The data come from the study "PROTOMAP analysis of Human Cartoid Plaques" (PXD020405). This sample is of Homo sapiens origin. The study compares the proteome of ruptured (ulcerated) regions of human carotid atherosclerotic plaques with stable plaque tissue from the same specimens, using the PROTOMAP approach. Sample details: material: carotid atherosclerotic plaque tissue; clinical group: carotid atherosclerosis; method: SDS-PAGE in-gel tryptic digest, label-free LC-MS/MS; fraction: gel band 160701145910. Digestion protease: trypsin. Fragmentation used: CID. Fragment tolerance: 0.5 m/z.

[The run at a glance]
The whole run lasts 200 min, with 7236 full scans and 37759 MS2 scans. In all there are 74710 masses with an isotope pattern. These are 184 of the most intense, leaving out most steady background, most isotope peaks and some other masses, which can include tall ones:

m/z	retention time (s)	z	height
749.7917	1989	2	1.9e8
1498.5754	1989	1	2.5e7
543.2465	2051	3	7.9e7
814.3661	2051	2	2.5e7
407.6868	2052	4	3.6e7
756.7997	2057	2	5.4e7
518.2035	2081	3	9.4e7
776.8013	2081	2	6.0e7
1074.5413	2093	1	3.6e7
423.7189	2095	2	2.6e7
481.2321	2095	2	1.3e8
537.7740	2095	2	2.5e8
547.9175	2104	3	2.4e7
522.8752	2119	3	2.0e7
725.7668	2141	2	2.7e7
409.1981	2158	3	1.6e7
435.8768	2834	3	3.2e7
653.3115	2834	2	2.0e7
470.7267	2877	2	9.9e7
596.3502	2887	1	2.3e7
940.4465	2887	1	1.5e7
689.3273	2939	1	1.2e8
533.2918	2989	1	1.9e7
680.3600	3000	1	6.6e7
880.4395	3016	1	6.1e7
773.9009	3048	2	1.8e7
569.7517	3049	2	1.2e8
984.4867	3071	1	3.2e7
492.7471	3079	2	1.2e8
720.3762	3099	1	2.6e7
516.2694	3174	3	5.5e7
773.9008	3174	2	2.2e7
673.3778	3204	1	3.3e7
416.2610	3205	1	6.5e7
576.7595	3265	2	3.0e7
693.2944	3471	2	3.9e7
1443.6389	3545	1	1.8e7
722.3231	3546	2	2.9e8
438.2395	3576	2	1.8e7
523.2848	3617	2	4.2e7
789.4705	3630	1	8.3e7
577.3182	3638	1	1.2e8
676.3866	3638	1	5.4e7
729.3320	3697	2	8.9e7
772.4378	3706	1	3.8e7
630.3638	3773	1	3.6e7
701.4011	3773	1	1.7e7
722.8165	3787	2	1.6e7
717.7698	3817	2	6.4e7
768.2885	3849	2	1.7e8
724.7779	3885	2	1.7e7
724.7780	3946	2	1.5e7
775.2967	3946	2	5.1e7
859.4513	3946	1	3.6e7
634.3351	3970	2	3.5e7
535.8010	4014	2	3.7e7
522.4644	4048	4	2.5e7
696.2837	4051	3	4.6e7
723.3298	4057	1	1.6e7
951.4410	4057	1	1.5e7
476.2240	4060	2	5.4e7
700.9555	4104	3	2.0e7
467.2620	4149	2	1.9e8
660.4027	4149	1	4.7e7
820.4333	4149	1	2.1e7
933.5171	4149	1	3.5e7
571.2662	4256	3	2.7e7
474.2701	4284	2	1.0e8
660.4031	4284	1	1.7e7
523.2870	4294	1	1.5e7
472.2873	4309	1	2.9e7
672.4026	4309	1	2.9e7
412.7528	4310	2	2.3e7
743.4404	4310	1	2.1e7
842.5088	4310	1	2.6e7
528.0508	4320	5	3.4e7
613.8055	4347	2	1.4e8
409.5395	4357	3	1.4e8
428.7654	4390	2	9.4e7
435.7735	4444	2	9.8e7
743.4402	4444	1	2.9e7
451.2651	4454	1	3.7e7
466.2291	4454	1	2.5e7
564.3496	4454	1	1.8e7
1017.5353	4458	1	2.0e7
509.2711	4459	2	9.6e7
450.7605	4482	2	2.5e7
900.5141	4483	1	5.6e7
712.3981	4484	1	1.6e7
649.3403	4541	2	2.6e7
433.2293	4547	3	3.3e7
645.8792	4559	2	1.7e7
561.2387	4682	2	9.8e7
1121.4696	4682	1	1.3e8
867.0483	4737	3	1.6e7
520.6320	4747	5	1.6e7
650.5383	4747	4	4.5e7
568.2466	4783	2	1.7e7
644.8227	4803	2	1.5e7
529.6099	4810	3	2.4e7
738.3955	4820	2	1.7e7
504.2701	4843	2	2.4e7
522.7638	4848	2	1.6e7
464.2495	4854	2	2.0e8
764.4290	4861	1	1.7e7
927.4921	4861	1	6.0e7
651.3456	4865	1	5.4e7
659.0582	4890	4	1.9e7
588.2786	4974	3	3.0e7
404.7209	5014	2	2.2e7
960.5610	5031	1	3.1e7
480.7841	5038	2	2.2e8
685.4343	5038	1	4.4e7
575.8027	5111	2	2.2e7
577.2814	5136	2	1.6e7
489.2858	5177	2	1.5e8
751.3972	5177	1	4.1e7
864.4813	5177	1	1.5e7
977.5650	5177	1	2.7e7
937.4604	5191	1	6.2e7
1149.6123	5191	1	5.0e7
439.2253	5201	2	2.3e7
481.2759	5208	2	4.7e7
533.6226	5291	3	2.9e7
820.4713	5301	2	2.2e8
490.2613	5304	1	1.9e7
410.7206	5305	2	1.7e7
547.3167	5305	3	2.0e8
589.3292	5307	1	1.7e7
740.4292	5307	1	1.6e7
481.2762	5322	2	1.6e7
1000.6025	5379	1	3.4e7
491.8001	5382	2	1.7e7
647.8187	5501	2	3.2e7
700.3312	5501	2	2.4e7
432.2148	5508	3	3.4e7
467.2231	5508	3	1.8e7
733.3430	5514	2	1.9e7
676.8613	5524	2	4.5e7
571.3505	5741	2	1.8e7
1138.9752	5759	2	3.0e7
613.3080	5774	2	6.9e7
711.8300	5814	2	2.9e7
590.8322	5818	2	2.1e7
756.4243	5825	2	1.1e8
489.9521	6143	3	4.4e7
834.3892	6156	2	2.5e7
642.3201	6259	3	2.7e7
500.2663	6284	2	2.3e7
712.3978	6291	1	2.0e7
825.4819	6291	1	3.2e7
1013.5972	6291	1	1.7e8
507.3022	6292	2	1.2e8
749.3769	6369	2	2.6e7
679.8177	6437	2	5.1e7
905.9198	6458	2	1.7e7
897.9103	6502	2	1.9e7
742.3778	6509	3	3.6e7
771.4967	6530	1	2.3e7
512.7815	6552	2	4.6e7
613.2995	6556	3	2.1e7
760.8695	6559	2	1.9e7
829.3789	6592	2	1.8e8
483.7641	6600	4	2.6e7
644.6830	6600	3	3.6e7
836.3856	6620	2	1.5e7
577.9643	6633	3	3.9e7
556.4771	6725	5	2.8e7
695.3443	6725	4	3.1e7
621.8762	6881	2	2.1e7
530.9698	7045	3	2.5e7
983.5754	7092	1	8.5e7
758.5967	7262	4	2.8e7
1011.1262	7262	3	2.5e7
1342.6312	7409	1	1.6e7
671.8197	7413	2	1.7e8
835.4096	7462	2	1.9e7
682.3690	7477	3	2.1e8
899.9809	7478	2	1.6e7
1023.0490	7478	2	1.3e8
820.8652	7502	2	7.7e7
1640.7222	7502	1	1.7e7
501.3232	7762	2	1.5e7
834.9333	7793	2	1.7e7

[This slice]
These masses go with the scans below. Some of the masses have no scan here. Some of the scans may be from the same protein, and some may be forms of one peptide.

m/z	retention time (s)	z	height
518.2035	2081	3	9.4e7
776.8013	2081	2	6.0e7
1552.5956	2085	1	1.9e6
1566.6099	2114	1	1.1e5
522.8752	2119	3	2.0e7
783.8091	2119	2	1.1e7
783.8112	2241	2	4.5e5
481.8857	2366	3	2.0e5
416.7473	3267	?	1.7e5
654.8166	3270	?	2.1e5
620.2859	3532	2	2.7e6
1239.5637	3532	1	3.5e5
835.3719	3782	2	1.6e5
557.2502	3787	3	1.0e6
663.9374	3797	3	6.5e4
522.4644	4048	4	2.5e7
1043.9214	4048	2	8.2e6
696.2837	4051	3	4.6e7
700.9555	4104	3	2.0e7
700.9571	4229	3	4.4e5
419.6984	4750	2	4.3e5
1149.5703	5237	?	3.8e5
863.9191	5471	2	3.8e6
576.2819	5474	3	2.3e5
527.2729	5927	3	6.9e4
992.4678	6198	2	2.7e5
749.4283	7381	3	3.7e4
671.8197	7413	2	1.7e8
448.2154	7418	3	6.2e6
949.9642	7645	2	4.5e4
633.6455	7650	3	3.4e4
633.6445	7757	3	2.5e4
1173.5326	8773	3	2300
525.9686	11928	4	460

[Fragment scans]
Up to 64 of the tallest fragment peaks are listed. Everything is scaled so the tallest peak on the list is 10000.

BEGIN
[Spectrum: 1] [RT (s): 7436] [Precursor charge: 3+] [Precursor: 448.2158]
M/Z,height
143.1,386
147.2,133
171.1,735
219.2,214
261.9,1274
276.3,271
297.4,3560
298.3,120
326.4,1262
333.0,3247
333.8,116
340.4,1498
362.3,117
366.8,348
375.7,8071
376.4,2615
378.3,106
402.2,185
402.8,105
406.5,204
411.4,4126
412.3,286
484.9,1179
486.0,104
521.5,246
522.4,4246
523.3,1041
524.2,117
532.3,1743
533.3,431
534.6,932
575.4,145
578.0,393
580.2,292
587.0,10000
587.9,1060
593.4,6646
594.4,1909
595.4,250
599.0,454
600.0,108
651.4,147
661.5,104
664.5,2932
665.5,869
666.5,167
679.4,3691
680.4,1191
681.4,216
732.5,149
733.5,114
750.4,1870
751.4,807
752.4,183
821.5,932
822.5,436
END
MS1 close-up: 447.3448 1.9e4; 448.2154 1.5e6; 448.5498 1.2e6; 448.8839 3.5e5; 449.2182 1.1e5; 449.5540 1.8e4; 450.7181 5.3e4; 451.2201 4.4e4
Fragment matches:
- 587.0: y10(2+)
- 375.7: b7(2+)
- 593.4: y5
- 522.4: y4
- 411.4: b8(2+)
- 679.4: b6
- 297.4: y5(2+)
- 333.0: y6(2+)
- 664.5: y6
- 594.4: y5+i
- 750.4: b7
- 532.3: b5
- 340.4: b6(2+)
- 261.9: y4(2+)
- 680.4: b6+i
- 484.9: b9(2+)
- 523.3: y4+i
- 534.6: b10(2+)
- 821.5: b8
- 665.5: y6+i
- 751.4: b7+i
- 171.1: b2
- 599.0: b11(2+)
- 822.5: b8+i
- 533.3: b5+i
- 578.0: y10-18(2+)
- 143.1: a2
- 366.8: b7-18(2+)
- 276.3: y2
- 521.5: y9(2+)
- 406.5: y7(2+)
Call: AVMDDFAAFVEK
How sure: high
Other contenders: n/a
From: Albumin (ALB, P02768)

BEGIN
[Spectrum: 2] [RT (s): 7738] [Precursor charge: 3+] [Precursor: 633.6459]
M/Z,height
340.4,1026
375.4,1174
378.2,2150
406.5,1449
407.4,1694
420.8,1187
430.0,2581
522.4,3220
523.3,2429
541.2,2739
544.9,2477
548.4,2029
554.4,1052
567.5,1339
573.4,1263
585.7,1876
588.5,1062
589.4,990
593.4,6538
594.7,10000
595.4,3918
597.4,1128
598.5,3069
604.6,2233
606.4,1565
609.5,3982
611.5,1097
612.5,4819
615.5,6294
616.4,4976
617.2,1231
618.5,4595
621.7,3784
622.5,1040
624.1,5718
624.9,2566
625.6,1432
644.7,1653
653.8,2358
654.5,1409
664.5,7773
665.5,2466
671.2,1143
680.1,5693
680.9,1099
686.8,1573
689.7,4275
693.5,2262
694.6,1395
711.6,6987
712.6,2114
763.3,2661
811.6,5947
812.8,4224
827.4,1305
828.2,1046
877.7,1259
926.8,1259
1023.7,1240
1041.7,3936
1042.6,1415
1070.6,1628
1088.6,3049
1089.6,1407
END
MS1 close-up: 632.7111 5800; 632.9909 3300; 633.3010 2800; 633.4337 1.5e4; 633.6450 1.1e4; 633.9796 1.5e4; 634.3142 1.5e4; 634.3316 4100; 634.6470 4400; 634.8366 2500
Against scan 1, the neutral mass is about 556.29 Da heavier. Shared peaks include scan 1's y4, y5, y6 and y7(2+). Shifted by that mass, divided by the ion's charge: that scan's b5 to 1088.6 (b9 here), b6(2+) to 618.5 (b10(2+) here), b8(2+) to 689.7 (b12(2+) here), b9(2+) to 763.3 (b13(2+) here).
Fragment matches:
- 594.7: y10(2+)
- 664.5: y6
- 711.6: b6
- 593.4: y5
- 811.6: y7
- 680.1: y12(2+)
- 612.5: b5
- 618.5: b10(2+)
- 689.7: b12(2+)
- 1041.7: y9
- 522.4: y4
- 1088.6: b9
- 763.3: b13(2+)
- 430.0: b7(2+)
- 544.9: b9(2+)
- 665.5: y6+i
- 693.5: b6-18
- 712.6: b6+i
- 1070.6: b9-18
- 406.5: y7(2+)
- 1042.6: y9+i
- 1089.6: b9+i
- 375.4: y3
Call: EQLK(ac)AVM(ox)DDFAAFVEK
How sure: fairly high
Other contenders: n/a
From: Albumin (ALB, P02768)

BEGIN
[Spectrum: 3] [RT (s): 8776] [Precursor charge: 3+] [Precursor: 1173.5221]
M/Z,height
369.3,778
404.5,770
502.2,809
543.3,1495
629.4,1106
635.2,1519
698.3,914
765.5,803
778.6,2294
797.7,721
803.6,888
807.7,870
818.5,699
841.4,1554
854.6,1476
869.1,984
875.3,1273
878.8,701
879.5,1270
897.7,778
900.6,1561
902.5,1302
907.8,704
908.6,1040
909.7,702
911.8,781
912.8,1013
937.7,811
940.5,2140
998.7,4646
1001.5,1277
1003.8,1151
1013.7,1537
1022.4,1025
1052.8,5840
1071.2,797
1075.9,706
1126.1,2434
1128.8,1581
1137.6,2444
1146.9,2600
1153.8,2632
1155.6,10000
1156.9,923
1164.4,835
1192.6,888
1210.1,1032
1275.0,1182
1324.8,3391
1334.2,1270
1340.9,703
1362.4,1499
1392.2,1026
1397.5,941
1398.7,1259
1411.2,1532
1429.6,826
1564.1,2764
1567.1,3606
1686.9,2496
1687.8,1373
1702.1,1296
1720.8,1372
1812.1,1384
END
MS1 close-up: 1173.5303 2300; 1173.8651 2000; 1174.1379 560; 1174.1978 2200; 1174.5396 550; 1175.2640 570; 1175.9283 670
Fragment matches:
- 1155.6: b10
- 1052.8: y19(2+)
- 998.7: b18(2+)
- 1153.8: y9
- 1686.9: b30(2+)
- 1137.6: b10-18
- 1126.1: b21(2+)
- 778.6: y6
- 1411.2: y25(2+) or y12
- 635.2: y10(2+)
- 854.6: y15(2+)
- 1812.1: b16
- 1398.7: b12-17
- 908.6: b8-18 or y24(3+)
- 698.3: b6
- 897.7: b16-18(2+)
- 797.7: b7
- 907.8: y7
Call: SHC(cam)IAEVENDEMPADLPSLAADFVESK(ac)DVC(cam)K
How sure: very low
Other contenders: n/a
From: Albumin (ALB, P02768), if the peptide is right

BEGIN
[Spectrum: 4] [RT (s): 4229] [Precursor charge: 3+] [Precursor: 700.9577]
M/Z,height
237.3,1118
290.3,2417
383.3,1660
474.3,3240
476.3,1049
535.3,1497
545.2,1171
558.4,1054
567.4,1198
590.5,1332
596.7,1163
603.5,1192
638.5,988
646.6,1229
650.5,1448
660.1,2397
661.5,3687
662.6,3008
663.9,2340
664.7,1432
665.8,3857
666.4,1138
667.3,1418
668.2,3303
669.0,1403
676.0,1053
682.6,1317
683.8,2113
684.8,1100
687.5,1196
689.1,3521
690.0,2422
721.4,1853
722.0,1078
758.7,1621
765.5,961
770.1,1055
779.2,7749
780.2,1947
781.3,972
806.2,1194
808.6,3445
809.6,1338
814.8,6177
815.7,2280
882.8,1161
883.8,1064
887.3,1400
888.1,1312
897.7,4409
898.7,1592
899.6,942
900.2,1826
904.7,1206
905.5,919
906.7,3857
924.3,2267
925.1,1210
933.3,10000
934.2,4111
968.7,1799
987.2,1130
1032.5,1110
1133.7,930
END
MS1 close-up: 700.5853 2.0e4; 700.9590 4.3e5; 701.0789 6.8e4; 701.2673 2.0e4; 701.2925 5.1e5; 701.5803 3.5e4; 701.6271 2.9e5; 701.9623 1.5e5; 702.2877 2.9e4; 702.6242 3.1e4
Fragment matches:
- 933.3: y15(2+)
- 779.2: y6
- 906.7: b15(2+)
- 661.5: b11(2+)
- 668.2: y16(3+)
- 924.3: b7
- 780.2: y6+i
- 925.1: b7+i
- 882.8: y14(2+)
Call: VHTEC(cam)C(cam)HGDLLEC(pam)ADDR
How sure: very low
Other contenders: n/a
From: Albumin (ALB, P02768), if the peptide is right

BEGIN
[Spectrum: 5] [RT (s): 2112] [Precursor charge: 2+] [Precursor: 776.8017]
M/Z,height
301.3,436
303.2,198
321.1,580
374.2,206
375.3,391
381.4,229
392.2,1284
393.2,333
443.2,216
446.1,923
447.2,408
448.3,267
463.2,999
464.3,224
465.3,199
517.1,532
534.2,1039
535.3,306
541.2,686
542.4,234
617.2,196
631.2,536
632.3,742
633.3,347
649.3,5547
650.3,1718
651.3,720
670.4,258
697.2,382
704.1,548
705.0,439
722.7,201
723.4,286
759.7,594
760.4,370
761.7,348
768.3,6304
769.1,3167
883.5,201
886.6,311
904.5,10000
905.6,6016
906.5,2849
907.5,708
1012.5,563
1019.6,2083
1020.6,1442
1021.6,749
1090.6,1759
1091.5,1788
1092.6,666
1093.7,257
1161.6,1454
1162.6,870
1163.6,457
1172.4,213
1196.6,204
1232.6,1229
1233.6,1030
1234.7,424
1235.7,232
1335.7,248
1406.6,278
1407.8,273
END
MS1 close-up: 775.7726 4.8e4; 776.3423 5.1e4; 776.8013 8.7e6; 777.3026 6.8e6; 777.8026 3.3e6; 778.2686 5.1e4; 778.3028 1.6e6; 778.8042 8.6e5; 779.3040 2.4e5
Fragment matches:
- 904.5: y7
- 768.3: precursor-18(2+)
- 905.6: y7+i
- 649.3: b6
- 1019.6: y8
- 1090.6: y9
- 650.3: b6+i
- 1161.6: y10
- 1020.6: y8+i
- 392.2: b3
- 1232.6: y11
- 534.2: b5
- 1233.6: y11+i
- 463.2: b4
- 1162.6: y10+i
- 541.2: y4
- 321.1: b2
- 1012.5: b9
- 631.2: b6-18
- 393.2: b3+i
- 535.3: b5+i
- 1406.6: b12
- 1407.8: b12+i
- 670.4: y5
- 1335.7: b11
- 542.4: y4+i
- 381.4: y3
- 464.3: b4+i
- 1172.4: b10
- 374.2: b3-18
- 883.5: b8
- 303.2: b2-18
Call: C(cam)C(cam)AAADPHEC(cam)YAK
How sure: high
Other contenders: n/a
From: Albumin (ALB, P02768)

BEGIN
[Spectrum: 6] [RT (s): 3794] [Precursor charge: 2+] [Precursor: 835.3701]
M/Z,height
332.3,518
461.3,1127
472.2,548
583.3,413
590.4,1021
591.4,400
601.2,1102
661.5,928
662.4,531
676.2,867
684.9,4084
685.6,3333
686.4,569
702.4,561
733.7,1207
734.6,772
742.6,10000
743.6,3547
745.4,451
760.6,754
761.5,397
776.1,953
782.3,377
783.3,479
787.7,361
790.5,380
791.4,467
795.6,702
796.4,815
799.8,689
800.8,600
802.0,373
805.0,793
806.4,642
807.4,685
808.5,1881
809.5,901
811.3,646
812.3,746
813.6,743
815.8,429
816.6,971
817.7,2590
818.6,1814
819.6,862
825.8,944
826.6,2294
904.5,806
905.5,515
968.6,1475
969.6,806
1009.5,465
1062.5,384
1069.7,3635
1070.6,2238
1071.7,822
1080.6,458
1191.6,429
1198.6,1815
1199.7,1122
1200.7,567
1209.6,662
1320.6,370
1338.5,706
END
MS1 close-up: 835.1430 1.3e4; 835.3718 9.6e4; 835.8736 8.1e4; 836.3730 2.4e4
Fragment matches:
- 742.6: y12(2+)
- 684.9: y11(2+)
- 1069.7: y9
- 826.6: precursor-18(2+)
- 1070.6: y9+i
- 808.5: y7
- 1198.6: y10
- 968.6: y8
- 461.3: y4
- 1199.7: y10+i
- 601.2: b5
- 590.4: y5
- 661.5: y6
- 809.5: y7+i
- 969.6: y8+i
- 1338.5: b11
- 1209.6: b10
- 702.4: b6
- 472.2: b4
- 662.4: y6+i
- 332.3: y3
- 1009.5: b8
- 1080.6: b9
- 1191.6: b10-18
- 583.3: b5-18
- 591.4: y5+i
- 1062.5: b9-18
- 790.5: y7-18
- 1320.6: b11-18
Call: ADDK(ac)ETC(cam)FAEEGKK
How sure: fairly high
Other contenders: n/a
From: Albumin (ALB, P02768)

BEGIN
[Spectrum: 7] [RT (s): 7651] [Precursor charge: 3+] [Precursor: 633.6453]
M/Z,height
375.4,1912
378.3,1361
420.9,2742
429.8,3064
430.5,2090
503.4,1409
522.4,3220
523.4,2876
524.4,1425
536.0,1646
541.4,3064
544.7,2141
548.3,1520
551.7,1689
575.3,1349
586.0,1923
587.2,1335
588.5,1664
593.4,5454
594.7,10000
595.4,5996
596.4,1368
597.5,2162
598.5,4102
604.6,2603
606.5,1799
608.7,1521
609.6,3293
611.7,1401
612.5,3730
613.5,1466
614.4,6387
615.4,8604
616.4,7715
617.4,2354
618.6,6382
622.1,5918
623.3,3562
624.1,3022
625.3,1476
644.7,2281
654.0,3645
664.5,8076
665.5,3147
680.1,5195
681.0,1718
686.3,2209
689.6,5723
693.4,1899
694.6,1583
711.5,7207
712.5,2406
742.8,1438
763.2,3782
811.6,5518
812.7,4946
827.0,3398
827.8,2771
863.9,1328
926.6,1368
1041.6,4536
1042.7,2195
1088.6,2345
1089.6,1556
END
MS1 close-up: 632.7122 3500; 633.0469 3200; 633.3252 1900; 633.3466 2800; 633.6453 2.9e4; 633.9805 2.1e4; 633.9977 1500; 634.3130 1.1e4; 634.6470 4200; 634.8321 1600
Same precursor as scan 2. The peaks in common include that scan's y3, y4, y5, y6, y7, y9, y10(2+) and y12(2+).
Fragment matches:
- 594.7: y10(2+)
- 664.5: y6
- 711.5: b6
- 618.6: b10(2+)
- 689.6: b12(2+)
- 811.6: y7
- 593.4: y5
- 680.1: y12(2+)
- 1041.6: y9
- 763.2: b13(2+)
- 612.5: b5
- 654.0: b11(2+)
- 522.4: y4
- 665.5: y6+i
- 429.8: b7(2+)
- 541.4: b4
- 712.5: b6+i
- 1088.6: b9
- 1042.7: y9+i
- 375.4: y3
- 536.0: b9-18(2+)
- 1089.6: b9+i
- 548.3: y14(3+)
- 613.5: b5+i
- 926.6: y8
Call: EQLK(ac)AVM(ox)DDFAAFVEK
How sure: fairly high
Other contenders: n/a
From: Albumin (ALB, P02768)

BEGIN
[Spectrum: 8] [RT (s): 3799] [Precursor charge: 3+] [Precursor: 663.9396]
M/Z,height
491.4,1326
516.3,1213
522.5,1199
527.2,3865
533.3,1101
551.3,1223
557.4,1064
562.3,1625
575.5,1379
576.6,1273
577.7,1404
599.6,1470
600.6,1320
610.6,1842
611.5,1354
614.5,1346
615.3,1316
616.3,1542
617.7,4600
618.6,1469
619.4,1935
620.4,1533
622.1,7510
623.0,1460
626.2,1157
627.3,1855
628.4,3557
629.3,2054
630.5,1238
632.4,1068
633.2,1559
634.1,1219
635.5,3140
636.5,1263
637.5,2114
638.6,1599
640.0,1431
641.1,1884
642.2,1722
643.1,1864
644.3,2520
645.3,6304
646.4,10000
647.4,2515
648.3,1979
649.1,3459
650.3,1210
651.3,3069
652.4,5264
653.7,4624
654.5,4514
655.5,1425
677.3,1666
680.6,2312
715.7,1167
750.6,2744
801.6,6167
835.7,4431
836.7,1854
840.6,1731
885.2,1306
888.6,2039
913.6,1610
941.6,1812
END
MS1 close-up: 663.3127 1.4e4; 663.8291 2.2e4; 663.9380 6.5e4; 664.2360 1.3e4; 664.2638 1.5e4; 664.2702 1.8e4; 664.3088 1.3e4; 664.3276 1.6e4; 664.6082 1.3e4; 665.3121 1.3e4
Fragment matches:
- 835.7: y14(2+)
- 750.6: y13(2+)
- 677.3: b5
- 562.3: b4
- 533.3: y5
Call: C(cam)C(cam)K(ac)ADDKETC(cam)FAEEGK
How sure: medium
Other contenders: C(cam)C(cam)KADDK(ac)ETC(cam)FAEEGK - very low
Same sequence; the site is what is uncertain.
From: Albumin (ALB, P02768)

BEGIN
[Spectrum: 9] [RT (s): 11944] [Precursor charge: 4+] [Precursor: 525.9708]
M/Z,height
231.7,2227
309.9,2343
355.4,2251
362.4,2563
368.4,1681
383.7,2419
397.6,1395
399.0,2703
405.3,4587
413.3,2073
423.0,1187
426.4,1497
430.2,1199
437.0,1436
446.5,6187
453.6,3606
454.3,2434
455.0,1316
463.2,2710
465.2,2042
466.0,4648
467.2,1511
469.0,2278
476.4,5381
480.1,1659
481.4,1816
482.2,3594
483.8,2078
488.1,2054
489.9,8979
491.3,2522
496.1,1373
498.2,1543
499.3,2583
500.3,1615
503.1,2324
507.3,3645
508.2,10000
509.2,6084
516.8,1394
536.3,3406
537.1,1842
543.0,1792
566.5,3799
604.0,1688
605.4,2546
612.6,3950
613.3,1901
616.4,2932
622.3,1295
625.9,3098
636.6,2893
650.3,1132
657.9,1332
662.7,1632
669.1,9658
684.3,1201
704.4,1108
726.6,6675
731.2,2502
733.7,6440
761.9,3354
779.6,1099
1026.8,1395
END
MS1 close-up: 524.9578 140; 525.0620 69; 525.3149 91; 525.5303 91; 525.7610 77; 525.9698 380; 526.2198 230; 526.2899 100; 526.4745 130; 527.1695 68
Fragment matches:
- 733.7: b12(2+)
- 476.4: y4
- 405.3: y3
- 566.5: b14(3+)
- 605.4: b10(2+)
- 491.3: b8(2+)
- 657.9: y11(2+)
- 779.6: y6
Call: VHTEC(cam)C(cam)HGDLLE(me)C(cam)ADDR
How sure: low
Other contenders: VHTEC(cam)C(cam)HGD(me)LLEC(cam)ADDR - very low; VHTE(me)C(cam)C(cam)HGDLLEC(cam)ADDR - very low; VHTEC(cam)C(cam)HGDLLEC(cam)AD(me)DR - very low
Same sequence; the site is what is uncertain.
From: Albumin (ALB, P02768), if the peptide is right

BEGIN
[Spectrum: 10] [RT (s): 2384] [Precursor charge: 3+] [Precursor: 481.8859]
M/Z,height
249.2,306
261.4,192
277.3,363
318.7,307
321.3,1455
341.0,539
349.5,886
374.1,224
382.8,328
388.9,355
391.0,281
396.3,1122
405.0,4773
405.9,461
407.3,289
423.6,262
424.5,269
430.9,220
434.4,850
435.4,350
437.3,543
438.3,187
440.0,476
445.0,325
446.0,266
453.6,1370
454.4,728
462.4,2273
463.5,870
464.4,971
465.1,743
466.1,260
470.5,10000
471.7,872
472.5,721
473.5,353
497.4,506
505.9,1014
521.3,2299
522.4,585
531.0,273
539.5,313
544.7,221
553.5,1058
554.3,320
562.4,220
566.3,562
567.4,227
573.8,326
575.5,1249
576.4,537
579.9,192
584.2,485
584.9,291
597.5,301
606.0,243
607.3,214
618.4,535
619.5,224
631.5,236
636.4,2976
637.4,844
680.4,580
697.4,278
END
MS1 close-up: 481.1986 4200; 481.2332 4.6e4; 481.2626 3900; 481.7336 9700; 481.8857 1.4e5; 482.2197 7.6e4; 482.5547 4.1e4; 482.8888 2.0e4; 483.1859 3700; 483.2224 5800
Fragment matches:
- 405.0: b6(2+)
- 636.4: y6
- 521.3: y5
- 462.4: b7(2+)
- 321.3: y3
- 575.5: y10-18(2+)
- 553.5: b9-18(2+)
- 505.9: b8(2+)
- 434.4: y4
- 637.4: y6+i
- 522.4: y5+i
- 680.4: b5
- 566.3: b4
- 437.3: b3
- 277.3: b2
- 249.2: a2
- 567.4: b4+i
- 438.3: b3+i
Call: YIC(cam)ENQDSISSK
How sure: high
Other contenders: n/a
From: Albumin (ALB, P02768)

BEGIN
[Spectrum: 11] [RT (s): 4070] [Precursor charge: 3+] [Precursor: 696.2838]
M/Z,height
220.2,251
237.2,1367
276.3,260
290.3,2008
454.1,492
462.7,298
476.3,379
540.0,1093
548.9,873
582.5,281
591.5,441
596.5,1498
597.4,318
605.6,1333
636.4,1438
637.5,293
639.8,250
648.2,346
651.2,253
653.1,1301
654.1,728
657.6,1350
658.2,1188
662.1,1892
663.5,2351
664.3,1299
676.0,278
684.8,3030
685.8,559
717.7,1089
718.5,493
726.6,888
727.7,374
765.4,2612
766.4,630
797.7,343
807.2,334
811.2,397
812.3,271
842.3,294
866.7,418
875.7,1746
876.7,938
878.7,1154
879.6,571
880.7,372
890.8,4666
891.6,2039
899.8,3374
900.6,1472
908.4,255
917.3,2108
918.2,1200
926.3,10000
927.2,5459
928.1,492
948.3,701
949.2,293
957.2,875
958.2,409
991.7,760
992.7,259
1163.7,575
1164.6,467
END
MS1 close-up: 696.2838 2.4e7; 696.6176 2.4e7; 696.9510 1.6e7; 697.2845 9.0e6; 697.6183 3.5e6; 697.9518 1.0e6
Fragment matches:
- 926.3: y15(2+)
- 890.8: b15-18(2+)
- 899.8: b15(2+)
- 765.4: y6
- 663.5: y16(3+)
- 290.3: y2
- 662.1: b11(2+)
- 875.7: y14(2+)
- 596.5: b10-18(2+)
- 636.4: y5
- 237.2: b2
- 605.6: b10(2+)
- 653.1: b11-18(2+)
- 878.7: y7
- 540.0: b9-18(2+)
- 717.7: b12-18(2+)
- 726.6: b12(2+)
- 957.2: b16(2+)
- 548.9: b9(2+)
- 766.4: y6+i
- 1163.7: y10
- 879.6: y7+i
- 1164.6: y10+i
- 476.3: y4
- 637.5: y5+i
- 582.5: y10(2+)
Call: VHTEC(cam)C(cam)HGDLLEC(cam)ADDR
How sure: high
Other contenders: n/a
From: Albumin (ALB, P02768)

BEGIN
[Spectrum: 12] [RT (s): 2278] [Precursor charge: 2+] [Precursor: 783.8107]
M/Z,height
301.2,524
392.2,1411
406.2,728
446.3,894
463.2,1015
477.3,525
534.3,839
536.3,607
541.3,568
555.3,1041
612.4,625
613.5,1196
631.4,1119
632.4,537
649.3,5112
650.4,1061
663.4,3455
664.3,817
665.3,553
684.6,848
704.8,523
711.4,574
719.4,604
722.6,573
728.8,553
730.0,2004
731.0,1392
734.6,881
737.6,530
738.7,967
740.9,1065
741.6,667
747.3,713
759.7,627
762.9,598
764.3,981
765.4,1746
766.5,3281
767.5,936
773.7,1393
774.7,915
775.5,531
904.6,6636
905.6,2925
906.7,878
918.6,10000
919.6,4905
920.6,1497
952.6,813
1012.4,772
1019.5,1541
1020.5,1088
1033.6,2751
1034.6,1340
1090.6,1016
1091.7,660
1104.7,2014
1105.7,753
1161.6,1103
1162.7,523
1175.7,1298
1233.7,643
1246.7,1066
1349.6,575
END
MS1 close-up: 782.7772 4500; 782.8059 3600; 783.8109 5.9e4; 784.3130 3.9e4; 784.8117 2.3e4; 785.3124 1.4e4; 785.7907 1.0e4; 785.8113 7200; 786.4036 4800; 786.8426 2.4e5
Relative to scan 5, the neutral mass is about 14.02 Da heavier. The peaks in common include that scan's b3, b4, b5, b6 and b9. Shifted by that mass: that scan's b11 to 1349.6, y4 to 555.3, y5 to 684.6, y7 to 918.6, y8 to 1033.6.
Fragment matches:
- 918.6: y7
- 649.3: b6
- 919.6: y7+i
- 1033.6: y8
- 1104.7: y9
- 392.2: b3
- 1034.6: y8+i
- 1175.7: y10
- 631.4: b6-18
- 1246.7: y11
- 650.4: b6+i
- 555.3: y4
- 463.2: b4
- 446.3: b4-17
- 684.6: y5
- 534.3: b5
- 1012.4: b9
- 1105.7: y9+i
- 1349.6: b11
Call: C(cam)C(cam)AAADPHEC(pam)YAK
How sure: medium
Other contenders: n/a
From: Albumin (ALB, P02768), if the peptide is right

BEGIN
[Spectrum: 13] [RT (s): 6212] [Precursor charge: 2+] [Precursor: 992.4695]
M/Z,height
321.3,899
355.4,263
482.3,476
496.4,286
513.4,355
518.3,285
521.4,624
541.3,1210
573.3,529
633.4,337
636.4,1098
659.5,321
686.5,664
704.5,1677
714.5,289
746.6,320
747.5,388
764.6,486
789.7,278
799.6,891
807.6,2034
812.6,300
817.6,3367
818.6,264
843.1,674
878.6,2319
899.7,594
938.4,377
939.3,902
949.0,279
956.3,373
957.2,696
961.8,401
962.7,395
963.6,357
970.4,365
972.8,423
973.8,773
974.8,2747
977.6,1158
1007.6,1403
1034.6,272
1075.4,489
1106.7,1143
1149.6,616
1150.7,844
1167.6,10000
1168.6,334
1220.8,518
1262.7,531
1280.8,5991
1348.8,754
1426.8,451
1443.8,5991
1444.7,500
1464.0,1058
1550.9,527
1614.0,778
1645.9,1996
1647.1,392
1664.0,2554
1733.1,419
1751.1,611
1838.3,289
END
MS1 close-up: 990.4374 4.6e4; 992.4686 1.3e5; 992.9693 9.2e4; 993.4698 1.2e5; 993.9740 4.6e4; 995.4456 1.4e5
Compared with scan 10, the neutral mass is about 540.29 Da heavier. Shared peaks include that scan's y3, y5 and y6. Shifted by that mass: scan 10's b2 to 817.6 (b7 here), b3 to 977.6 (b8 here), b4 to 1106.7 (b9 here), b5 to 1220.8 (b10 here).
Fragment matches:
- 1167.6: y10
- 1280.8: y11
- 1443.8: y12
- 817.6: b7
- 1664.0: b14
- 878.6: y8
- 807.6: y13(2+)
- 1645.9: b14-18
- 704.5: b6
- 1007.6: y9
- 541.3: b5
- 977.6: b8
- 1106.7: b9
- 636.4: y6
- 1464.0: b12
- 321.3: y3
- 799.6: b7-18
- 1150.7: y10-17
- 1614.0: y13
- 1348.8: b11
- 957.2: y16(2+)
- 843.1: y14(2+)
- 686.5: b6-18
- 521.4: y5
- 1149.6: y10-18
- 1751.1: b15
- 899.7: y15(2+)
- 1262.7: y11-18
- 1550.9: b13
- 1220.8: b10
- 1444.7: y12+i
- 764.6: y7
- 1426.8: y12-17
- 1647.1: b14-18+i
- 747.5: y7-17
- 513.4: a5
- 1168.6: y10+i
- 746.6: y7-18
- 789.7: a7
- 818.6: b7+i
Call: ADLAK(ac)YIC(cam)ENQDSISSK
How sure: fairly high
Other contenders: n/a
From: Albumin (ALB, P02768)

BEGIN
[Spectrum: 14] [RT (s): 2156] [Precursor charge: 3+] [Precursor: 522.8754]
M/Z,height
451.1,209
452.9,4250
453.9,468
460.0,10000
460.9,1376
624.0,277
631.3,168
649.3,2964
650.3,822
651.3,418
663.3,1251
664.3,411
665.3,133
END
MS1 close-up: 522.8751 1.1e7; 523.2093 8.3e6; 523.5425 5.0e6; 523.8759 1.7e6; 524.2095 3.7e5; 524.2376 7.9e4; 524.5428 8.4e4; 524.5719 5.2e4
Fragment matches:
- 460.0: y7(2+)
- 649.3: b6
- 650.3: b6+i
- 624.0: y11(2+)
Call: C(cam)C(cam)AAADPHEC(pam)YAK
How sure: very low
Other contenders: n/a
From: Albumin (ALB, P02768), if the peptide is right

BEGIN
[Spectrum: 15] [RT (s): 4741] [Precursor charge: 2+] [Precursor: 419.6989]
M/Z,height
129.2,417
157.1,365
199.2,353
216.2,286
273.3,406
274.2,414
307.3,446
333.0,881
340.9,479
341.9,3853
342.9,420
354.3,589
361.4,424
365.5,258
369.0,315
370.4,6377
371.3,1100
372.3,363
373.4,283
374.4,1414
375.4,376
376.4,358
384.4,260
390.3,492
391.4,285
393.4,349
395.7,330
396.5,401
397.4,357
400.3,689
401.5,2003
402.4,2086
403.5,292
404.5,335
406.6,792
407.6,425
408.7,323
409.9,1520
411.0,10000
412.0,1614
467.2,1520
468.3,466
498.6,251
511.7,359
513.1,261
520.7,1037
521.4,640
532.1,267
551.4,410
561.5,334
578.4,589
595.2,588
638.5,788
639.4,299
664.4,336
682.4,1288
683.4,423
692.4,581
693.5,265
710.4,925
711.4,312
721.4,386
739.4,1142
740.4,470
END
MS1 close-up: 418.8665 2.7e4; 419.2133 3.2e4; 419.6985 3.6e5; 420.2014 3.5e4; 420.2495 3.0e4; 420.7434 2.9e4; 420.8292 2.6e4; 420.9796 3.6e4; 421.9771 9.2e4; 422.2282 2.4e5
Fragment matches:
- 411.0: precursor-18(2+)
- 370.4: y6(2+)
- 341.9: y5(2+)
- 467.2: y3
- 682.4: y5
- 739.4: y6
- 354.3: b4-18
- 595.2: y4
- 692.4: b6
- 740.4: y6+i
- 468.3: y3+i
- 307.3: y2
- 683.4: y5+i
- 721.4: y6-18
- 157.1: b2
- 372.3: b4
- 216.2: a3
- 693.5: b6+i
Call: VGSKC(cam)C(cam)K
How sure: high
Other contenders: n/a
From: Albumin (ALB, P02768)

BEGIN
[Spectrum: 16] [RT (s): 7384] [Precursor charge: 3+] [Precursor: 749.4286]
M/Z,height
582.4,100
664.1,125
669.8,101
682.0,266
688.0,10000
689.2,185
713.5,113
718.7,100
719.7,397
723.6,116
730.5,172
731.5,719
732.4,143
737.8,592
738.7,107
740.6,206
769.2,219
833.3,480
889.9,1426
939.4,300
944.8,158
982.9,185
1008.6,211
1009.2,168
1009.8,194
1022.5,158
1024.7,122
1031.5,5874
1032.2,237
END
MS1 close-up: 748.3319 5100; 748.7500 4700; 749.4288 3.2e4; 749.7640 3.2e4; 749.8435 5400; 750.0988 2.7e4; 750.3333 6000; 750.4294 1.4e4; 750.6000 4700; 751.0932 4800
Fragment matches:
- 688.0: y18(3+)
- 1031.5: y18(2+)
- 889.9: y15(2+)
- 833.3: y14(2+)
- 719.7: y12(2+)
- 939.4: y16(2+)
- 769.2: y13(2+)
Call: GQPSVLQVVNLPIVE(me)RPVC(cam)K
How sure: very low
Other contenders: GQPSVLQVVNLPIVER(me)PVC(cam)K - very low
Same sequence; the site is what is uncertain.
From: Prothrombin (F2, P00734), if the peptide is right

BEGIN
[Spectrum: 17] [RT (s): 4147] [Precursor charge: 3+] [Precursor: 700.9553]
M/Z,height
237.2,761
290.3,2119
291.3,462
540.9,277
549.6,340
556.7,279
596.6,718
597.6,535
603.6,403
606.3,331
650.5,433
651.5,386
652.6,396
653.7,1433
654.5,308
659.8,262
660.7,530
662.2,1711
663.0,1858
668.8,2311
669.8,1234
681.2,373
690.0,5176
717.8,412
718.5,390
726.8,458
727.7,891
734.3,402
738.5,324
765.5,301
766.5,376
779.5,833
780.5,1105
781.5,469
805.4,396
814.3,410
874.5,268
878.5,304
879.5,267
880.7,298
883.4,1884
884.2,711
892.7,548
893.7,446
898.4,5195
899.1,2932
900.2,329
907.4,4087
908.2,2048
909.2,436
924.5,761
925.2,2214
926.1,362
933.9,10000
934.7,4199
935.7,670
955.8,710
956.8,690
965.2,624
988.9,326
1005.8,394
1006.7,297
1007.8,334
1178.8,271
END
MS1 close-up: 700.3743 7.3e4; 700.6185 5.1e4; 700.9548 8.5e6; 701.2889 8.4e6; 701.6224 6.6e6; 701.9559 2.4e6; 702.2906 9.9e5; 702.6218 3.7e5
Fragment matches:
- 290.3: y2
- 662.2: b11(2+) or y16-18(3+)
- 779.5: y6
- 237.2: b2
- 924.5: b7
- 892.7: y7
- 650.5: y5
Call: VHTEC(cam)C(cam)HGDLLEC(cam)AD(me)DR
How sure: very low
Other contenders: VHTEC(cam)C(cam)HGDLLEC(cam)ADD(me)R - very low; VHTEC(cam)C(cam)HGDLLEC(cam)ADDR(me) - very low
Same sequence; the site is what is uncertain.
From: Albumin (ALB, P02768), if the peptide is right

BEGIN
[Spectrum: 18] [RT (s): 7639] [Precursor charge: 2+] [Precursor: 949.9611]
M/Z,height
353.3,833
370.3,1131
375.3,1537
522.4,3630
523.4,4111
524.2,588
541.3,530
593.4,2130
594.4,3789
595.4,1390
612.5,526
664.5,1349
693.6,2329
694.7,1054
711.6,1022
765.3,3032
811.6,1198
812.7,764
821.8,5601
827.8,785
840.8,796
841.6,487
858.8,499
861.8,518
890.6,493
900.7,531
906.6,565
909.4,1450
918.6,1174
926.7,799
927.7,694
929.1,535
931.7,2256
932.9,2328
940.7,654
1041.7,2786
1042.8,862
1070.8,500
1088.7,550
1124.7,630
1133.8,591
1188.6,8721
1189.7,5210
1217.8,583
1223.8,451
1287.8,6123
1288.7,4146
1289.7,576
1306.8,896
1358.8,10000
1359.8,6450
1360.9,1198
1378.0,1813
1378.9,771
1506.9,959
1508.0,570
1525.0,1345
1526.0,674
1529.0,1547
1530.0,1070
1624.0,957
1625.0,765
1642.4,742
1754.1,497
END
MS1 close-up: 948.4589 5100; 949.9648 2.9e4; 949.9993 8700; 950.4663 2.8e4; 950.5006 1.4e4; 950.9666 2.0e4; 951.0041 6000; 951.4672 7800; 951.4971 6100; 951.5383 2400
The same neutral mass as scan 7, at another charge and at about the same time. Shared peaks include scan 7's b9, y3, y4, y5, y6, y7, y8 and y9.
Fragment matches:
- 1358.8: y12
- 1188.6: y10
- 1359.8: y12+i
- 1287.8: y11
- 821.8: y14(2+)
- 1189.7: y10+i
- 1288.7: y11+i
- 523.4: b4-18
- 594.4: b5-18
- 522.4: y4
- 765.3: y13(2+)
- 1041.7: y9
- 693.6: b6-18
- 593.4: y5
- 1378.0: b12
- 1529.0: y13
- 375.3: y3
- 664.5: y6
- 1525.0: b13
- 811.6: y7
- 1530.0: y13+i
- 711.6: b6
- 1506.9: b13-18
- 1624.0: b14
- 1306.8: b11
- 1042.8: y9+i
- 353.3: b3-18
- 926.7: y8
- 1378.9: b12+i
- 812.7: y7+i
- 1526.0: b13+i
- 524.2: b4-18+i
- 1217.8: b10-18
- 1508.0: b13-18+i
- 1088.7: b9
- 541.3: b4
- 612.5: b5
- 1070.8: b9-18
- 858.8: b7
Call: EQLK(ac)AVM(ox)DDFAAFVEK
How sure: fairly high
Other contenders: n/a
From: Albumin (ALB, P02768)

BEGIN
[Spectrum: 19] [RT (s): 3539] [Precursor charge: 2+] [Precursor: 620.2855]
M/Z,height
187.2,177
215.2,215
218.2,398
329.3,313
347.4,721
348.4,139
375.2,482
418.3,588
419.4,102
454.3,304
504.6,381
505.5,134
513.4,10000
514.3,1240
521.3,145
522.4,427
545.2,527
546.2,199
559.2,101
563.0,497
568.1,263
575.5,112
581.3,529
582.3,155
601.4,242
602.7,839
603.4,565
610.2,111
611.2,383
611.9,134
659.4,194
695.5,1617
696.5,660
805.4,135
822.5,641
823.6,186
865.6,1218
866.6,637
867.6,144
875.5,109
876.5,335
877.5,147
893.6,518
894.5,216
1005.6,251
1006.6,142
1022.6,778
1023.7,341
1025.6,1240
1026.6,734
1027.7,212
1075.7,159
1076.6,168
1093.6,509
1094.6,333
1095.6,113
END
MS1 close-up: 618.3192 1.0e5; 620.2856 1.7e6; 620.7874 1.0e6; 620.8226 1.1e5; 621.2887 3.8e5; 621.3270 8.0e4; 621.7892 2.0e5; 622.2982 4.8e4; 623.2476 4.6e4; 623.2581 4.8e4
Fragment matches:
- 513.4: y8(2+)
- 695.5: y6
- 1025.6: y8
- 865.6: y7
- 1022.6: b8
- 1026.6: y8+i
- 696.5: y6+i
- 822.5: b6
- 866.6: y7+i
- 418.3: y4
- 581.3: y5
- 545.2: b4
- 893.6: b7
- 1093.6: b9
- 563.0: y9(2+)
- 375.2: b3
- 218.2: y2
- 1023.7: b8+i
- 876.5: b7-17
- 1094.6: b9+i
- 329.3: y3-18
- 1005.6: b8-17
- 894.5: b7+i
- 215.2: b2
- 546.2: b4+i
- 659.4: b5
- 823.6: b6+i
- 582.3: y5+i
- 877.5: b7-17+i
- 1006.6: b8-17+i
- 875.5: b7-18
- 419.4: y4+i
Call: DVC(cam)K(ac)NYAEAK
How sure: fairly high
Other contenders: n/a
From: Albumin (ALB, P02768)

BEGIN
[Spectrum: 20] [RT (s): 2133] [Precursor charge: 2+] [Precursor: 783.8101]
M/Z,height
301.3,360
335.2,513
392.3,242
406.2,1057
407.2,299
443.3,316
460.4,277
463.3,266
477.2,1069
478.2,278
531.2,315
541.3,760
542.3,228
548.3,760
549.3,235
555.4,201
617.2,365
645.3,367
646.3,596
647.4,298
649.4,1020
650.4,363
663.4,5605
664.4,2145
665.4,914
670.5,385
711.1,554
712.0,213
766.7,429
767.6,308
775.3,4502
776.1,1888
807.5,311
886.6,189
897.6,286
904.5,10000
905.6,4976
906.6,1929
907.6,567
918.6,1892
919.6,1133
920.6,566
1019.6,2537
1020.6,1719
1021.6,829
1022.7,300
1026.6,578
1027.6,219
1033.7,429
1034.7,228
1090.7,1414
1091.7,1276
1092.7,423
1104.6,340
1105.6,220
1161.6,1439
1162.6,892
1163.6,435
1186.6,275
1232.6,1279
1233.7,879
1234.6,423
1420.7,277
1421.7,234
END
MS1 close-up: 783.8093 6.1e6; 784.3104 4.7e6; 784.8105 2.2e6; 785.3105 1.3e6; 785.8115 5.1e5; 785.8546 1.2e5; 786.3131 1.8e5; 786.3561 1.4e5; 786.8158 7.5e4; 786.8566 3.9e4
Against scan 5, the neutral mass is about 14.02 Da heavier. Shared peaks include that scan's y4, y5, y7, y8, y9, y10 and y11. Shifted by that mass: that scan's b2 to 335.2, b3 to 406.2, b4 to 477.2, b5 to 548.3, b6 to 663.4.
Fragment matches:
- 904.5: y7
- 663.4: b6
- 905.6: y7+i
- 1019.6: y8
- 664.4: b6+i
- 1020.6: y8+i
- 1161.6: y10
- 1090.7: y9
- 1232.6: y11
- 477.2: b4
- 406.2: b3
- 1162.6: y10+i
- 1233.7: y11+i
- 548.3: b5
- 541.3: y4
- 646.3: b6-17
- 1026.6: b9
- 335.2: b2
- 670.5: y5
- 645.3: b6-18
- 807.5: y6
- 407.2: b3+i
- 647.4: b6-17+i
- 478.2: b4+i
- 1420.7: b12
- 1186.6: b10
- 549.3: b5+i
- 1421.7: b12+i
- 542.3: y4+i
- 1027.6: b9+i
- 886.6: y7-18
Call: C(cam)C(pam)AAADPHEC(cam)YAK
How sure: fairly high
Other contenders: n/a
From: Albumin (ALB, P02768)

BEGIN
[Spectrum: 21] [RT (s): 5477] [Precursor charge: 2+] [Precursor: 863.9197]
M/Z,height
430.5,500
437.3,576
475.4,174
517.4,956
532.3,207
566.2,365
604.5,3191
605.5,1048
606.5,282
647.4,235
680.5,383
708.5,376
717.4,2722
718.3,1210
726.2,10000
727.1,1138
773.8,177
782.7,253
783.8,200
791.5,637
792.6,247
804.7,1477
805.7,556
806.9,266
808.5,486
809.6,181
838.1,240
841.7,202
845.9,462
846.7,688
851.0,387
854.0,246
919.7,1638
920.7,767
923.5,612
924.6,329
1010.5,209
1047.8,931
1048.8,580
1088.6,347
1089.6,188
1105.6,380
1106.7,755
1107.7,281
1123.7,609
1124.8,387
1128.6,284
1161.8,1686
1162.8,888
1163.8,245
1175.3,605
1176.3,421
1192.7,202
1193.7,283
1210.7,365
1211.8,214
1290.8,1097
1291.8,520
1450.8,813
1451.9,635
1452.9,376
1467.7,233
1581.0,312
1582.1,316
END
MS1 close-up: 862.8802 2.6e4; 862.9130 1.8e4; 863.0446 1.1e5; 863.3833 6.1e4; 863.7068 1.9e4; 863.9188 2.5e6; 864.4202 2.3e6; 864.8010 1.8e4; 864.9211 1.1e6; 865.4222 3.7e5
Relative to scan 10, the neutral mass is about 283.19 Da heavier. Recurring here: scan 10's b3, b4 and b5. Shifted by that mass: that scan's y3 to 604.5 (y5 here), y4 to 717.4 (y6 here), y5 to 804.7 (y7 here), y6 to 919.7 (y8 here).
Fragment matches:
- 726.2: y12(2+)
- 604.5: y5
- 717.4: y6
- 1161.8: y10
- 919.7: y8
- 804.7: y7
- 718.3: y6+i
- 1290.8: y11
- 605.5: y5+i
- 517.4: y4
- 1047.8: y9
- 1162.8: y10+i
- 1450.8: y12 or b12-17
- 920.7: y8+i
- 1106.7: b9-17
- 791.5: b6-17
- 923.5: b7
- 1123.7: b9
- 1048.8: y9+i
- 437.3: b3
- 805.7: y7+i
- 1291.8: y11+i
- 430.5: y3
- 808.5: b6
- 1124.8: b9+i
- 680.5: b5
- 1105.6: b9-18
- 566.2: b4
- 1210.7: b10
- 924.6: b7+i
- 1582.1: b13+i
- 1581.0: b13
- 1193.7: b10-17
- 1107.7: b9-17+i
- 792.6: b6-17+i
- 1467.7: b12
- 1211.8: b10+i
- 1010.5: b8
- 1192.7: b10-18
- 809.6: b6+i
Call: YIC(cam)ENQDSISSK(ac)LK
How sure: fairly high
Other contenders: n/a
From: Albumin (ALB, P02768)

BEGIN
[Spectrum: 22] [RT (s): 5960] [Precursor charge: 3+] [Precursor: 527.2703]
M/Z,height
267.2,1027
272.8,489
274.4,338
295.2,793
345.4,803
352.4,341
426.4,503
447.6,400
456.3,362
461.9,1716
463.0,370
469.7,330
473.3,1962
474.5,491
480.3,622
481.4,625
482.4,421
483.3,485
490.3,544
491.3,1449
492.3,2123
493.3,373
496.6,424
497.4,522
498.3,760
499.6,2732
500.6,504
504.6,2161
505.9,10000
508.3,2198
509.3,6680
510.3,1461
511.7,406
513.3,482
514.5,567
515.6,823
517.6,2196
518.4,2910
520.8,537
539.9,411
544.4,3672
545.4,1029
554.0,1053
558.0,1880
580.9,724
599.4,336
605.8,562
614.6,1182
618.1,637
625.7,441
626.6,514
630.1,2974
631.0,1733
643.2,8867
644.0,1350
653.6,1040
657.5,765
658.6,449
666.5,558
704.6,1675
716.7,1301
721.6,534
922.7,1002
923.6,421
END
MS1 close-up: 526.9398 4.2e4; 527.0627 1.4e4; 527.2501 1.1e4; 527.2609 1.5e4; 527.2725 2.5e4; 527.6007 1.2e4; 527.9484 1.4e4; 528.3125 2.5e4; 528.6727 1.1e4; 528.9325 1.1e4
Fragment matches:
- 643.2: y12(2+)
- 509.3: b9-18(2+)
- 544.4: y5
- 518.4: b9(2+)
- 473.3: y4
- 558.0: y10(2+)
- 461.9: b8(2+)
- 491.3: y9-18(2+)
- 716.7: y13(2+)
- 614.6: y11(2+)
- 554.0: b10(2+)
- 653.6: b12(2+)
- 545.4: y5+i
- 267.2: a2
- 345.4: y3
- 295.2: b2
- 657.5: y6
- 426.4: b7(2+)
Call: M(ox)FGIDRDAIAQAVR picked at isotope +1
How sure: low
Other contenders: M(ox)FGIDRDAIAQ(deam)AVR - very low
From: Transketolase (TKT, P29401), if the peptide is right

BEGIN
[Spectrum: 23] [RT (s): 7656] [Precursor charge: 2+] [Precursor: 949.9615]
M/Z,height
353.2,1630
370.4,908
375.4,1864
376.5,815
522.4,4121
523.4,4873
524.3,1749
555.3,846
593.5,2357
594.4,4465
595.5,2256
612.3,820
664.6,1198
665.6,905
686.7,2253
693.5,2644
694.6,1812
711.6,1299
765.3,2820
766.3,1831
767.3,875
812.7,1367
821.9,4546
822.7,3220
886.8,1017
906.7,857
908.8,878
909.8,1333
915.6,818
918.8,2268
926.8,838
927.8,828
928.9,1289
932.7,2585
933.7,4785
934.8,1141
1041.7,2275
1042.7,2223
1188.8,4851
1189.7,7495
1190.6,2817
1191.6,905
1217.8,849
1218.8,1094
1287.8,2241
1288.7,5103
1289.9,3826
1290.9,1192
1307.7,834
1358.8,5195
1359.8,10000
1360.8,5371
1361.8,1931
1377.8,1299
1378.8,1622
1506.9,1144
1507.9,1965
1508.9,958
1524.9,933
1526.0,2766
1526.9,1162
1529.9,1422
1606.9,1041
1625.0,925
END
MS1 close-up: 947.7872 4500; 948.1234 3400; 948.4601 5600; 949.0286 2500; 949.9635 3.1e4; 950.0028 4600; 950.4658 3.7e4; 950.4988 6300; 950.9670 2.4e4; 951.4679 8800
The same precursor as scan 18 and at about the same time. Recurring here: that scan's y4, y5, y6, y9, y10, y11, y12 and y14(2+).
Fragment matches:
- 1359.8: b12-18
- 1360.8: b12-18+i
- 1358.8: y12
- 1288.7: b11-18
- 523.4: b4-18
- 1188.8: y10
- 821.9: y14(2+)
- 594.4: b5-18
- 522.4: y4
- 1289.9: b11-18+i
- 693.5: b6-18
- 593.5: y5
- 1041.7: y9
- 1287.8: y11
- 1507.9: b13-17
- 375.4: y3
- 812.7: b14(2+) or y14-18(2+)
- 711.6: b6
- 1377.8: b12
- 664.6: y6
- 1506.9: b13-18
- 1218.8: b10-17
- 1606.9: b14-17
- 1508.9: b13-17+i
- 1524.9: b13
- 1217.8: b10-18
Call: EQLK(ac)AVM(ox)DDFAAFVEK
How sure: fairly high
Other contenders: n/a
From: Albumin (ALB, P02768)

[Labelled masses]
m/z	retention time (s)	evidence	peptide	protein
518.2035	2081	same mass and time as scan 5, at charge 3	C(cam)C(cam)AAADPHEC(cam)YAK	ALB
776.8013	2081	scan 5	C(cam)C(cam)AAADPHEC(cam)YAK	ALB
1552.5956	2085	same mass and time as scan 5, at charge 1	C(cam)C(cam)AAADPHEC(cam)YAK	ALB
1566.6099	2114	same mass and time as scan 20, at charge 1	C(cam)C(pam)AAADPHEC(cam)YAK	ALB
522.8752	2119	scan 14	C(cam)C(cam)AAADPHEC(pam)YAK (only a guess)	ALB, if the peptide is right
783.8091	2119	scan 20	C(cam)C(pam)AAADPHEC(cam)YAK	ALB
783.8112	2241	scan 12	C(cam)C(cam)AAADPHEC(pam)YAK (uncertain)	ALB, if the peptide is right
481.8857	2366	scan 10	YIC(cam)ENQDSISSK	ALB
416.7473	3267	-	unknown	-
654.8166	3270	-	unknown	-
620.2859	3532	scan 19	DVC(cam)K(ac)NYAEAK	ALB
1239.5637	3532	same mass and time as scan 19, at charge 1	DVC(cam)K(ac)NYAEAK	ALB
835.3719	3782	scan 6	ADDK(ac)ETC(cam)FAEEGKK	ALB
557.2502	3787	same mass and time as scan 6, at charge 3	ADDK(ac)ETC(cam)FAEEGKK	ALB
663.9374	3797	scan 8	C(cam)C(cam)K(ac)ADDKETC(cam)FAEEGK (site uncertain)	ALB
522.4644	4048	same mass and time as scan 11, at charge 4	VHTEC(cam)C(cam)HGDLLEC(cam)ADDR	ALB
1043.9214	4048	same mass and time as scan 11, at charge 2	VHTEC(cam)C(cam)HGDLLEC(cam)ADDR	ALB
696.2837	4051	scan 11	VHTEC(cam)C(cam)HGDLLEC(cam)ADDR	ALB
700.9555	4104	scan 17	VHTEC(cam)C(cam)HGDLLEC(cam)AD(me)DR (only a guess)	ALB, if the peptide is right
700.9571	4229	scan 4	VHTEC(cam)C(cam)HGDLLEC(pam)ADDR (only a guess)	ALB, if the peptide is right
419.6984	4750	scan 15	VGSKC(cam)C(cam)K	ALB
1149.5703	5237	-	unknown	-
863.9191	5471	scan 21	YIC(cam)ENQDSISSK(ac)LK	ALB
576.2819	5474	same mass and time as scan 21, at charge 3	YIC(cam)ENQDSISSK(ac)LK	ALB
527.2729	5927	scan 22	M(ox)FGIDRDAIAQAVR picked at isotope +1 (uncertain)	TKT, if the peptide is right
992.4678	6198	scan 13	ADLAK(ac)YIC(cam)ENQDSISSK	ALB
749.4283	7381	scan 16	GQPSVLQVVNLPIVE(me)RPVC(cam)K (only a guess)	F2, if the peptide is right
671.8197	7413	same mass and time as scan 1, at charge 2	AVMDDFAAFVEK	ALB
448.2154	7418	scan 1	AVMDDFAAFVEK	ALB
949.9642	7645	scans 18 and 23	EQLK(ac)AVM(ox)DDFAAFVEK	ALB
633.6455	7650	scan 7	EQLK(ac)AVM(ox)DDFAAFVEK	ALB
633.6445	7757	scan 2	EQLK(ac)AVM(ox)DDFAAFVEK	ALB
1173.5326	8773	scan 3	SHC(cam)IAEVENDEMPADLPSLAADFVESK(ac)DVC(cam)K (only a guess)	ALB, if the peptide is right
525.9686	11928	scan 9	VHTEC(cam)C(cam)HGDLLE(me)C(cam)ADDR (only a guess)	ALB, if the peptide is right

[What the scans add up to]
- Scans 1, 2, 5, 6, 7, 8, 10, 11, 13, 15, 18, 19, 20, 21 and 23: 11 peptides of Albumin (ALB, P02768). These scans cover residues 265-300, 338-347, 384-396, 457-463 and 566-598 of its 609 residues. Scans 3, 4, 9, 12, 14 and 17 may belong here too.